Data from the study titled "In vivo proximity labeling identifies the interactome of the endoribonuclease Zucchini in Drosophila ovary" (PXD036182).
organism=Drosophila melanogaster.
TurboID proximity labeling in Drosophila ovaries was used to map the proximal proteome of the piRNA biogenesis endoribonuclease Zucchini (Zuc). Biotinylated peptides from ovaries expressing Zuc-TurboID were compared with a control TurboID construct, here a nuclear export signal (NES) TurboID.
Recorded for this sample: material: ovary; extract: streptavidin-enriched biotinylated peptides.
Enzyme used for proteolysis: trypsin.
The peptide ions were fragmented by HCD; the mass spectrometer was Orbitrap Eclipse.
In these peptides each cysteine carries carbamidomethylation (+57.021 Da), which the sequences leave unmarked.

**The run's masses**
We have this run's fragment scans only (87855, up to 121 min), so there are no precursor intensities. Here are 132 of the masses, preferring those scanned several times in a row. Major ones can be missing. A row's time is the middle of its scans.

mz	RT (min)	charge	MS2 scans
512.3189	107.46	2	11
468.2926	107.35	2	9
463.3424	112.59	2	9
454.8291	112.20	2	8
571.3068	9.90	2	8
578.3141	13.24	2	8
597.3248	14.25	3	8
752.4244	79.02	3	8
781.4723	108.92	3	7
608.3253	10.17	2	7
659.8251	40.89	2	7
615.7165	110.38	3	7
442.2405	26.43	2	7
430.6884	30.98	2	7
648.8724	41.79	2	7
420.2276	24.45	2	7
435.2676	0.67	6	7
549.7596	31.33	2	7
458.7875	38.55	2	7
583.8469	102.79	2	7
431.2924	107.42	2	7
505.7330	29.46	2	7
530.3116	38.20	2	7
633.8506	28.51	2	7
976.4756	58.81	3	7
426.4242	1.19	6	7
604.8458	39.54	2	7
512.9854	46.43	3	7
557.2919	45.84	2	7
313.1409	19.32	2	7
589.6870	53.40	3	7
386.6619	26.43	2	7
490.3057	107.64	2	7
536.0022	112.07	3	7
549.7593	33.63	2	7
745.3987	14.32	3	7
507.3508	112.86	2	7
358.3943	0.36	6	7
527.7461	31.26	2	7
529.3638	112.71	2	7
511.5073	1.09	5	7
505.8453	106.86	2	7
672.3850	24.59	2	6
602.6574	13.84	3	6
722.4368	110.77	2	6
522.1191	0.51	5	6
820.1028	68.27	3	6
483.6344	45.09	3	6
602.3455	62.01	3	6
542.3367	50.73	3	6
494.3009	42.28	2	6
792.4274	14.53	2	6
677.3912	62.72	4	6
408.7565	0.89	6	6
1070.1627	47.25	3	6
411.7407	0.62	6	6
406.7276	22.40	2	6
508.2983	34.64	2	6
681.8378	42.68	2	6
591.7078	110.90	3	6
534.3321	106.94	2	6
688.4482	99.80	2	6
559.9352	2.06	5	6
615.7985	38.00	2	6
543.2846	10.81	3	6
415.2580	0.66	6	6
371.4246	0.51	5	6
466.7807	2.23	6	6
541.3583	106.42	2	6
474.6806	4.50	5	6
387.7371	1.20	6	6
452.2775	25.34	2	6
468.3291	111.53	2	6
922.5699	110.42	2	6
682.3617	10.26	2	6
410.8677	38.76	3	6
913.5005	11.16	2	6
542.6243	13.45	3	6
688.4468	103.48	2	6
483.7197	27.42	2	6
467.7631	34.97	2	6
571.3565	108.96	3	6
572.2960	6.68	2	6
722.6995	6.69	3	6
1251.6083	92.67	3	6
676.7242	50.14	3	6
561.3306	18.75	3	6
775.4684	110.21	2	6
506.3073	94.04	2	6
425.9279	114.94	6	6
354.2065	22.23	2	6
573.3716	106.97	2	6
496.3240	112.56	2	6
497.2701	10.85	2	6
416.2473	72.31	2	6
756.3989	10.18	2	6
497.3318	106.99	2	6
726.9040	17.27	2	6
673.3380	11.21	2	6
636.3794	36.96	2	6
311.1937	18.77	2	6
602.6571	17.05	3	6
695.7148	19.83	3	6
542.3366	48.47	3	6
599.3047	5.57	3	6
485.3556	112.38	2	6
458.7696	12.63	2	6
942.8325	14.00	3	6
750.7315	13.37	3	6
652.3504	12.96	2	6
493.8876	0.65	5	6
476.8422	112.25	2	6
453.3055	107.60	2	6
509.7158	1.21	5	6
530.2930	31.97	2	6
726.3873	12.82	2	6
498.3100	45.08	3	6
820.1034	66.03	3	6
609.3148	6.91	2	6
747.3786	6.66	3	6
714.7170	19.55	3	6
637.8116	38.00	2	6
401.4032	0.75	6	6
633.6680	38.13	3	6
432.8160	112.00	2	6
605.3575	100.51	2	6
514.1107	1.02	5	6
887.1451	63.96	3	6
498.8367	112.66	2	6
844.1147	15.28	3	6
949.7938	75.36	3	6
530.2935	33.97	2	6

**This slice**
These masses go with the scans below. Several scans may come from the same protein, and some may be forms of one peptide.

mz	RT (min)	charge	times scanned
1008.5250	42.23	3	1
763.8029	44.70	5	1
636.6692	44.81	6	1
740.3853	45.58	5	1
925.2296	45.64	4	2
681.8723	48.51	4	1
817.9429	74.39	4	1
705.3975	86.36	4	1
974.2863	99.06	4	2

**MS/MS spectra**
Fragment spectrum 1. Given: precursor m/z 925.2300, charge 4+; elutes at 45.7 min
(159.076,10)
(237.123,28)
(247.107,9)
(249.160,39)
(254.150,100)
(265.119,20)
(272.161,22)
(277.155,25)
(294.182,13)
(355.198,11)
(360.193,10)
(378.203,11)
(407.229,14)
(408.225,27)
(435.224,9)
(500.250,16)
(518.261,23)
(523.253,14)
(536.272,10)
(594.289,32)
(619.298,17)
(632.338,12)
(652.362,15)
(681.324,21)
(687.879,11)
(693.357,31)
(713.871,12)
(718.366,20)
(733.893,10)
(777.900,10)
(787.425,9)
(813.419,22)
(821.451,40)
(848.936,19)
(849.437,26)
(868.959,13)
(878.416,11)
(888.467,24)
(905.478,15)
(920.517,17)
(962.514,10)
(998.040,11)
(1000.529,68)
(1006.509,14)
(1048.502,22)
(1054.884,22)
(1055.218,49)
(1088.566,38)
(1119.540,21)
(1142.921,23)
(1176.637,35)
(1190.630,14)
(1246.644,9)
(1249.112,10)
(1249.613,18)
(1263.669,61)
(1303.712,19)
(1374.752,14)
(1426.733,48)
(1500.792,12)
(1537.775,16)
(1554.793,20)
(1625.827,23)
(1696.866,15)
Assigned peaks: b2 159.076, internal-YT-CO 237.123, internal-YT-H2O 247.107, b3-H2O 254.150, internal-YT 265.119, b3 272.161, y2-NH3 277.155, y2 294.182, internal-TLY-H2O 360.193, internal-TLY 378.203, a4 407.229, y3 408.225, b4 435.224, b5-H2O 518.261, y4 523.253, b5 536.272, y5 594.289, y12++ 632.338, b6-H2O 681.324, y6 693.357, y13++ 713.871, y14++ 777.900, y15++ 813.419, y7 821.451, y16++ 848.936, y16++ M+1 849.437, y17++ 905.478, y8 920.517, y27+++ 1000.529, y28+++ 1054.884, y28+++ M+1 1055.218, y29+++ 1088.566, y30+++ 1142.921, y11 1176.637, y12-NH3 1246.644, y12 1263.669, y13 1426.733, y14-NH3 1537.775, y14 1554.793, y15 1625.827, y16 1696.866
Possible peptides: {"GTLYTYPENFRAYKALIAAQYSGAQVKVADNFK": "99%"}

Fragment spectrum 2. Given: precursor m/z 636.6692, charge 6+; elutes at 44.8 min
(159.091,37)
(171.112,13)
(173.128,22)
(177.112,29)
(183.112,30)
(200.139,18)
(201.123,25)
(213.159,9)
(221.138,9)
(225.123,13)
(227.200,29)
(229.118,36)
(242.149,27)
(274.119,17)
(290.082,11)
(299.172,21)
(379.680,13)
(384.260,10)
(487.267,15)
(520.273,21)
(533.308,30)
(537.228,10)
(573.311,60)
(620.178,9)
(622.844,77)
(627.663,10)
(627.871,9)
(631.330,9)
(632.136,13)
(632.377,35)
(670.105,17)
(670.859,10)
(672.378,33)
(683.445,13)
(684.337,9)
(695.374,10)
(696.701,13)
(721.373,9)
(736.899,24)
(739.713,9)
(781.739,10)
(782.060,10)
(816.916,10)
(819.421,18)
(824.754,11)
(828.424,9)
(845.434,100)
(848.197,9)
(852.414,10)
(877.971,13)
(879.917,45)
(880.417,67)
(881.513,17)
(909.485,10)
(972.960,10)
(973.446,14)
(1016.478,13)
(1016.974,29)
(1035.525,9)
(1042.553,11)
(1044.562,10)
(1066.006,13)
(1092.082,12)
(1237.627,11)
Assigned peaks: a2 201.123, y4++ 225.123, b2 229.118, internal-INA 299.172, y9++ 487.267, y5 520.273, y11++ 573.311, y12++ 622.844, y13++ 672.378, b19+++ 695.374, y14++ 736.899, b21+++ 781.739, y15++ 816.916, b22+++ 824.754, y8 845.434, b19++ 1042.553, y10 1044.562, b20++ 1092.082
Possible peptides: {"LDTVINAYKTIMAAHRGEVVCEVVTAKPLDASQSK": "90%"}

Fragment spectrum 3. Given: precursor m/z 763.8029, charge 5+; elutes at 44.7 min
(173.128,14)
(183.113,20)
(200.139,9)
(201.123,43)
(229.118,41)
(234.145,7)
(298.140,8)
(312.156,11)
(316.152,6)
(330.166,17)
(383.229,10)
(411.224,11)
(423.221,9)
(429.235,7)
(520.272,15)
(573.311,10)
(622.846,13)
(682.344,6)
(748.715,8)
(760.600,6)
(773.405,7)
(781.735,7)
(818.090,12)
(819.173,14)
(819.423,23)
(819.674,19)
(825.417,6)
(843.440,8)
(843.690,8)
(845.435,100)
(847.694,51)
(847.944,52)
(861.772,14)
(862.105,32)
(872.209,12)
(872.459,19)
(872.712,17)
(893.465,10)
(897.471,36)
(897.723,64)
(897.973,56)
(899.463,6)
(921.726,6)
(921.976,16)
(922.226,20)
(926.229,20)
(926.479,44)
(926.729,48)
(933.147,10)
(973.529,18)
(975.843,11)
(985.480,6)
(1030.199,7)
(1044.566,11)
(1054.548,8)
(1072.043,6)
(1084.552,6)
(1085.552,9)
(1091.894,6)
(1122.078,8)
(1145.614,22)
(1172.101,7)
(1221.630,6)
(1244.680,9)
Same neutral mass as scan 2, at another charge and at about the same time. Recurring here: that scan's b2, b21+++, y5, y8, y10, y11++ and y12++.
Assigned peaks: a2 201.123, b2 229.118, y2 234.145, internal-DTV-H2O 298.140, b3-H2O 312.156, internal-DTV 316.152, b3 330.166, b4-H2O 411.224, y8++ 423.221, b4 429.235, y5 520.272, y11++ 573.311, y12++ 622.846, b21+++ 781.735, y23+++ 818.090, y8 845.435, y24+++ 861.772, y24+++ M+1 862.105, y25+++ 899.463, y26+++ 933.147, y9 973.529, y27+++ 975.843, y28+++ 1030.199, y10 1044.566, y30+++ 1091.894, y11 1145.614, b21++ 1172.101, y12 1244.680
Possible peptides: {"LDTVINAYKTIMAAHRGEVVCEVVTAKPLDASQSK": "99%"}

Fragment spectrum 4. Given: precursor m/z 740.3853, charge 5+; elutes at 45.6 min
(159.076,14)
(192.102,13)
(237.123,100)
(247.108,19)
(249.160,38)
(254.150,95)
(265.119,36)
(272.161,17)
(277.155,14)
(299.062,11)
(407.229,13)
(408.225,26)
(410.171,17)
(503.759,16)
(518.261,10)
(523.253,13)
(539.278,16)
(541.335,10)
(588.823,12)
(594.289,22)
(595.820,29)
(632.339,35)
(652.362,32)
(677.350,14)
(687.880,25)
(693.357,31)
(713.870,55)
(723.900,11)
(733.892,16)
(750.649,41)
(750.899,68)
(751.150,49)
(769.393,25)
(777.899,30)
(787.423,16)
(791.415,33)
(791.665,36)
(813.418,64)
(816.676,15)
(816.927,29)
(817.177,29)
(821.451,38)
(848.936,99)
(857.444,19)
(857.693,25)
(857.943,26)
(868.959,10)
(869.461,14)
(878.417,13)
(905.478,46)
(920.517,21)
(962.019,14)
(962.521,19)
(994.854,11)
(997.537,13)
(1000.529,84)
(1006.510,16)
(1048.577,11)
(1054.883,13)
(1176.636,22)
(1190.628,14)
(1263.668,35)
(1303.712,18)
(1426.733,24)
Same neutral mass as scan 1, in a different charge state and at about the same time. Shared peaks include scan 1's y13, y13++, y14++, y15++, y16++, y17++, y27+++ and y28+++.
Assigned peaks: b2 159.076, internal-YT-CO 237.123, internal-YT-H2O 247.108, b3-H2O 254.150, internal-YT 265.119, b3 272.161, y2-NH3 277.155, y3 408.225, b5-H2O 518.261, y4 523.253, y11++ 588.823, y5 594.289, y12++ 632.339, y6 693.357, y13++ 713.870, y14-NH3++ 769.393, y14++ 777.899, y15++ 813.418, y7 821.451, y16++ 848.936, y17++ 905.478, y8 920.517, y18++ 962.019, y18++ M+1 962.521, y19++ 997.537, y27+++ 1000.529, y9 1048.577, y28+++ 1054.883, y11 1176.636, y12 1263.668, y13 1426.733
Possible peptides: {"GTLYTYPENFRAYKALIAAQYSGAQVKVADNFK": "99%"}

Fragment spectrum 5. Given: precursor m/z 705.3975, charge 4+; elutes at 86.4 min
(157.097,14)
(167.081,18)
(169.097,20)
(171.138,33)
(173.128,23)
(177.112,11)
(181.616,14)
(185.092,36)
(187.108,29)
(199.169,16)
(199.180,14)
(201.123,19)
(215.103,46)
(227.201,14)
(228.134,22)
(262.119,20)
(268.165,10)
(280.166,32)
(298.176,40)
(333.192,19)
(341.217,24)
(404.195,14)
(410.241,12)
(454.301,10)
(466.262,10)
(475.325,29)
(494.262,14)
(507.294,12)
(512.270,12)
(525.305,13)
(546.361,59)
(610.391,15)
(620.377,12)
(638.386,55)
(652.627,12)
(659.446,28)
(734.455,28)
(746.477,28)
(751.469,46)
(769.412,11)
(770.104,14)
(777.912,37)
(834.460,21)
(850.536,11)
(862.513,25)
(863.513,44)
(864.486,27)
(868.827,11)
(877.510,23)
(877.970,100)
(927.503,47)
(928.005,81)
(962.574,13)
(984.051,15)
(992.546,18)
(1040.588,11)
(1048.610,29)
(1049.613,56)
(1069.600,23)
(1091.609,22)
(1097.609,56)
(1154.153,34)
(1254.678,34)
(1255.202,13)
Assigned peaks: internal-PS-CO 157.097, internal-PS-H2O 167.081, internal-SI-CO 173.128, internal-PS 185.092, a2 187.108, internal-SI 201.123, b2 215.103, internal-IGG 228.134, internal-PSI-H2O 280.166, internal-PSI 298.176, internal-IIGG 341.217, y4 475.325, b5-H2O 494.262, b5 512.270, internal-PSIIGG 525.305, y5 546.361, y6 659.446, y7 746.477, y14++ 777.912, y15++ 834.460, b17++ 864.486, y25+++ 868.827, y8 877.510, y16++ 877.970, y17++ 927.503, y17++ M+1 928.005, y18++ 984.051, y9 992.546, y19++ 1040.588, y10 1091.609, y21++ 1097.609, y22++ 1154.153, y11 1254.678
Possible peptides: {"VDPSIIGGLIVSIGDKYVDMSIATKVK": "99%"}

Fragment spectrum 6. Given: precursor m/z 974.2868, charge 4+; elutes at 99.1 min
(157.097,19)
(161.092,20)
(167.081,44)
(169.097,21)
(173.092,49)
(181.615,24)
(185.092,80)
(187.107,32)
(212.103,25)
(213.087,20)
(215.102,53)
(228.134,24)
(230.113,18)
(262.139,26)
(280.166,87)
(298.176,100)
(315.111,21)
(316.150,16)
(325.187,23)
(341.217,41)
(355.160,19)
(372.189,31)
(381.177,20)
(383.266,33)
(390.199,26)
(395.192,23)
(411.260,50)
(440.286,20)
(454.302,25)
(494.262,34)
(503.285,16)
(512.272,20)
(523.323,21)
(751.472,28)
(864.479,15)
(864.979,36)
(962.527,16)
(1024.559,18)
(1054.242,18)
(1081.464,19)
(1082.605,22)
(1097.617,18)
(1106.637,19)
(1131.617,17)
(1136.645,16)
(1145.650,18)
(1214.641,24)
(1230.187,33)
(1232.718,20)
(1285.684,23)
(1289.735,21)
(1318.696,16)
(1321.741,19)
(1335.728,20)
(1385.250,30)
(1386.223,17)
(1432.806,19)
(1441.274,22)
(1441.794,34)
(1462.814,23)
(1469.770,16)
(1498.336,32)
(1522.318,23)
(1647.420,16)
Compared with scan 5, the neutral mass is about 1075.56 Da heavier. Recurring here: that scan's b2, b5 and b17++.
Assigned peaks: y2 161.092, a2 187.107, b2 215.102, internal-IGG 228.134, y3 262.139, internal-PSI-H2O 280.166, internal-PSI 298.176, internal-TDV 316.150, internal-VIQ 341.217, y4-H2O 372.189, b4-H2O 381.177, internal-GLIV 383.266, y4 390.199, internal-PSII 411.260, b5-H2O 494.262, y5 503.285, b5 512.272, b17++ 864.479, b19-H2O++ 962.527, b24-NH3++ 1214.641, y12 1321.741, y13-NH3 1432.806
Possible peptides: {"VDPSIIGGLIVSIGDKYVDMSIATKVKLYTDVIQTAA": "60%"}

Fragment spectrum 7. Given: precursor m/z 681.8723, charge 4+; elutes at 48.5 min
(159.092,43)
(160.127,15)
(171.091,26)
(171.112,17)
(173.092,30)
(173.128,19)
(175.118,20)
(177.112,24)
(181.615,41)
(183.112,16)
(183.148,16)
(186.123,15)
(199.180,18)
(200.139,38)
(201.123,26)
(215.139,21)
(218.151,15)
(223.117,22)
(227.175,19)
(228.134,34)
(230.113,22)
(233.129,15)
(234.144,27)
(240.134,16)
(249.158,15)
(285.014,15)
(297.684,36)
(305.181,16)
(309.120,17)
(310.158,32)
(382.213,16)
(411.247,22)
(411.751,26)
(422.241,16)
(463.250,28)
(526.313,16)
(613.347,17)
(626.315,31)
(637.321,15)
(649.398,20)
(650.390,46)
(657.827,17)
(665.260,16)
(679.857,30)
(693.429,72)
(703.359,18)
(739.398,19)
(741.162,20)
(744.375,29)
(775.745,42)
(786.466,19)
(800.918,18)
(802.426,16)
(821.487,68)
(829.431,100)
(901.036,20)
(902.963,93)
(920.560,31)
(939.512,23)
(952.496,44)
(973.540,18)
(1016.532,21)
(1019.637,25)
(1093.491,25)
Assigned peaks: internal-GL 171.112, b2 173.092, internal-TV-CO 173.128, internal-TV-H2O 183.112, internal-VQ-CO 200.139, internal-TV 201.123, internal-VQ 228.134, internal-SAA 230.113, y2 234.144, b5++ 249.158, b6++ 297.684, y3 305.181, b8++ 411.247, internal-PPVQ 422.241, y5 463.250, y6 626.315, y13++ 679.857, b7 693.429, y7 739.398, y14++ 744.375, y22+++ 775.745, y15++ 800.918, b8 821.487, y16++ 829.431, y17++ 902.963, b9 920.560, y18++ 952.496, y19++ 1016.532
Possible peptides: {"ATVKPPVQVFGLEGRYATALYSAASK": "99%"}

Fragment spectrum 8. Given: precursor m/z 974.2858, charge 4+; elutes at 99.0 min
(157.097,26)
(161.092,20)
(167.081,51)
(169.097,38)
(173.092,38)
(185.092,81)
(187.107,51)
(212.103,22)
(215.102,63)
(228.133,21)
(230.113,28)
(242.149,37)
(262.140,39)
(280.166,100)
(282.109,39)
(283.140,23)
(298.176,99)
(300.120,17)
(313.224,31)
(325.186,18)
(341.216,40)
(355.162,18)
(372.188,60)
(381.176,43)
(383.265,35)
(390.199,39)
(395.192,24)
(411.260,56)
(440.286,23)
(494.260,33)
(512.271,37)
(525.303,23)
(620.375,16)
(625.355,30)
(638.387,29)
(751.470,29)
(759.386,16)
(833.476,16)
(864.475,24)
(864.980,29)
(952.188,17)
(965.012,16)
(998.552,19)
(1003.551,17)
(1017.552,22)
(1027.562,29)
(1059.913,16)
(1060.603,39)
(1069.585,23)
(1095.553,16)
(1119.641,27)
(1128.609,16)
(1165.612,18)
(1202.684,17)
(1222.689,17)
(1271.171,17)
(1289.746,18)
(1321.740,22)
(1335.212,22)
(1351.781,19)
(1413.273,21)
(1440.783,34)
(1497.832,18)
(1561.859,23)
Against scan 5, the neutral mass is about 1075.55 Da heavier. Shared peaks include scan 5's b2, b5 and b17++.
Assigned peaks: y2 161.092, a2 187.107, b2 215.102, internal-IGG 228.133, y3 262.140, internal-PSI-H2O 280.166, internal-DPS-H2O 282.109, internal-PSI 298.176, internal-DPS 300.120, internal-VIQ 341.216, y4-H2O 372.188, b4-H2O 381.176, internal-GLIV 383.265, y4 390.199, internal-PSII 411.260, b5-H2O 494.260, b5 512.271, internal-PSIIGG 525.303, b6 625.355, b17++ 864.475, b17++ M+1 864.980, b30+++ 1059.913, b22-NH3++ 1128.609, y21++ 1165.612, y11 1222.689, y12 1321.740
Possible peptides: {"VDPSIIGGLIVSIGDKYVDMSIATKVKLYTDVIQTAA": "90%"}

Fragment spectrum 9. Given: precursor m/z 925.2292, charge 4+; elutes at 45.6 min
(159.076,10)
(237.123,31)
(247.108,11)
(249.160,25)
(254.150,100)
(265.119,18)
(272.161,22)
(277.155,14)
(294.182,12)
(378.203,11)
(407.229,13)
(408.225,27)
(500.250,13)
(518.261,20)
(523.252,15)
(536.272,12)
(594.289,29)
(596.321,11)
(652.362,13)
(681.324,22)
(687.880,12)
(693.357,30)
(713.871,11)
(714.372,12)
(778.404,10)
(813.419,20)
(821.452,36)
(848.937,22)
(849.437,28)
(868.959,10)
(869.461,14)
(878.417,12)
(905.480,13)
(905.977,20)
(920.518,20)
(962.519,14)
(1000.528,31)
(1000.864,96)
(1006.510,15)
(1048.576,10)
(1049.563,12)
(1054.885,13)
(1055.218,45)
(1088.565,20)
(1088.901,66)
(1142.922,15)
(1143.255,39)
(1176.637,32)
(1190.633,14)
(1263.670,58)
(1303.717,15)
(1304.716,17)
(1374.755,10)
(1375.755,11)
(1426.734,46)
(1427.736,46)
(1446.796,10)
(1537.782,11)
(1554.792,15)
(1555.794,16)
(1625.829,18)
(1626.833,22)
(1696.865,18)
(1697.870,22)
Same neutral mass as scan 4, at another charge and at about the same time. The peaks in common include scan 4's y12, y13, y13++, y15++, y16++, y17++, y27+++ and y28+++.
Assigned peaks: b2 159.076, internal-YT-CO 237.123, internal-YT-H2O 247.108, b3-H2O 254.150, internal-YT 265.119, b3 272.161, y2-NH3 277.155, y2 294.182, internal-TLY 378.203, y3 408.225, b5-H2O 518.261, y4 523.252, b5 536.272, y5 594.289, b6-H2O 681.324, y6 693.357, y13++ 713.871, y13++ M+1 714.372, y15++ 813.419, y7 821.452, y16++ 848.937, y16++ M+1 849.437, y17++ 905.480, y17++ M+1 905.977, y8 920.518, y27+++ 1000.528, y27+++ M+1 1000.864, y9 1048.576, y28+++ 1054.885, y28+++ M+1 1055.218, y29+++ 1088.565, y29+++ M+1 1088.901, y30+++ 1142.922, y30+++ M+1 1143.255, y11 1176.637, y12 1263.670, y13 1426.734, y13 M+1 1427.736, y14 1554.792, y14 M+1 1555.794, y15 1625.829, y15 M+1 1626.833, y16 1696.865, y16 M+1 1697.870
Possible peptides: {"GTLYTYPENFRAYKALIAAQYSGAQVKVADNFK": "99%"}

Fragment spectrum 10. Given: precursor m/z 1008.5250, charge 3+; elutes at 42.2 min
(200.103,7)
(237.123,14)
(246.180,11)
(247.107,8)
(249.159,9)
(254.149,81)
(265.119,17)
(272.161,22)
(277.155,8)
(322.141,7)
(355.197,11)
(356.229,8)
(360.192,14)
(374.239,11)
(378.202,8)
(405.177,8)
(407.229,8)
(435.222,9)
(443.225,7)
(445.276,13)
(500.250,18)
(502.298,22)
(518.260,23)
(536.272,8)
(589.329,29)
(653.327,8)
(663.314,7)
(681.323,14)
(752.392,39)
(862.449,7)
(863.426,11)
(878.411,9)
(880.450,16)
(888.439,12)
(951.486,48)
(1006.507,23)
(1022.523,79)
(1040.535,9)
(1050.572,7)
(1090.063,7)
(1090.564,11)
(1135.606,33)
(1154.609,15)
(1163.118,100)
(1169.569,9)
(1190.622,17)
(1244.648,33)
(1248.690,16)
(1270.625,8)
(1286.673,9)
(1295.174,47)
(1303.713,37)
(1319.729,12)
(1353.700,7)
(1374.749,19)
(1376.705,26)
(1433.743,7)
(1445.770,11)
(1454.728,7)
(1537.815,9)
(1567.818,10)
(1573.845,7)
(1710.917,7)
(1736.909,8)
Against scan 9, this peptide measures about 674.33 Da lighter. The peaks in common include that scan's b3 and b5. Moved by the same mass: scan 9's y8 to 246.180 (y2 here), y9 to 374.239 (y3 here), y11 to 502.298 (y5 here), y12 to 589.329 (y6 here), y13 to 752.392 (y7 here).
Assigned peaks: internal-AQ 200.103, internal-YT-CO 237.123, y2 246.180, internal-YT-H2O 247.107, internal-LY-CO 249.159, b3-H2O 254.149, internal-YT 265.119, b3 272.161, internal-LY 277.155, y3-H2O 356.229, internal-TLY-H2O 360.192, y3 374.239, internal-TLY 378.202, a4 407.229, b4 435.222, y4 445.276, y5 502.298, b5-H2O 518.260, b5 536.272, y6 589.329, b11-NH3++ 663.314, b6-H2O 681.323, y7 752.392, y8-NH3 863.426, y8 880.450, b15++ 888.439, y9 951.486, y10 1022.523, y11 1135.606, y21-NH3++ 1154.609, y21++ 1163.118, y22++ 1244.648, y12 1248.690, y23++ 1295.174, y13 1319.729, y24++ 1376.705
Possible peptides: {"GTLYTYPENFRAYKALIAAQYSGAQVK": "99%"}

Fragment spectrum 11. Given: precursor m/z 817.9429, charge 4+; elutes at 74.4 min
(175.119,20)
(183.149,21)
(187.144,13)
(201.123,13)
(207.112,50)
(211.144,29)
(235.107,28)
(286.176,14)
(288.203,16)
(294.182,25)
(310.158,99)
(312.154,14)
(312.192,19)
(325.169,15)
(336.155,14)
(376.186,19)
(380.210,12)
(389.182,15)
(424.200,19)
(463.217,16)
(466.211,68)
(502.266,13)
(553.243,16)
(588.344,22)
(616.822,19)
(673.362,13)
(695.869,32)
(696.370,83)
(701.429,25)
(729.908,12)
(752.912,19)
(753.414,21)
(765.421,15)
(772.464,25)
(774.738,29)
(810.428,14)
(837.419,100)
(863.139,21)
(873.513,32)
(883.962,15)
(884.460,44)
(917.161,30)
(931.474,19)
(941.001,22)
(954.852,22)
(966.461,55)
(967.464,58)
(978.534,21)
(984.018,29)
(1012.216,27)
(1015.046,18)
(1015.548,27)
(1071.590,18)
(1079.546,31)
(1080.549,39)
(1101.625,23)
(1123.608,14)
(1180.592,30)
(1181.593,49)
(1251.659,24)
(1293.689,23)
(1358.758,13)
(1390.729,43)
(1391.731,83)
Assigned peaks: y1 175.119, a2 207.112, b2 235.107, internal-TAL 286.176, y2 288.203, b3 336.155, b4-H2O 389.182, b5-H2O 502.266, y5 588.344, y6 701.429, y7 772.464, y8 873.513, y25+++ 917.161, y26+++ 954.852, y27+++ 978.534, y28+++ 1012.216, y18++ 1015.046, y18++ M+1 1015.548, y19++ 1071.590, y10 1101.625, y12 1358.758
Possible peptides: {"YATALYSAASKLSQLDQVEKDLTALQATIR": "99%"}

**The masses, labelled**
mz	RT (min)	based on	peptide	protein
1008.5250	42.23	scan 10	GTLYTYPENFRAYKALIAAQYSGAQVK	eEF1gamma
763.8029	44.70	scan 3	LDTVINAYKTIMAAHRGEVVCEVVTAKPLDASQSK	ATPsynO
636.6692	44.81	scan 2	LDTVINAYKTIMAAHRGEVVCEVVTAKPLDASQSK	ATPsynO
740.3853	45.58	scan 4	GTLYTYPENFRAYKALIAAQYSGAQVKVADNFK	eEF1gamma
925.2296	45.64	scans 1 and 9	GTLYTYPENFRAYKALIAAQYSGAQVKVADNFK	eEF1gamma
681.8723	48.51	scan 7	ATVKPPVQVFGLEGRYATALYSAASK	ATPsynO
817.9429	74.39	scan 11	YATALYSAASKLSQLDQVEKDLTALQATIR	ATPsynO
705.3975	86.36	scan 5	VDPSIIGGLIVSIGDKYVDMSIATKVK	ATPsynO
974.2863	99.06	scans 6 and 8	VDPSIIGGLIVSIGDKYVDMSIATKVKLYTDVIQTAA	ATPsynO

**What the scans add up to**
- Scans 1, 4, 9 and 10: 2 peptides of Elongation factor 1-gamma (eEF1gamma, Q9NJH0). These scans cover residues 4-36 of its 431 residues.
- Scans 2, 3, 5, 7, 8 and 11: 5 peptides of ATP synthase subunit O, mitochondrial (ATPsynO, Q24439). These scans cover residues 21-65, 117-151 and 173-209 of its 209 residues. Scan 6 may belong here too.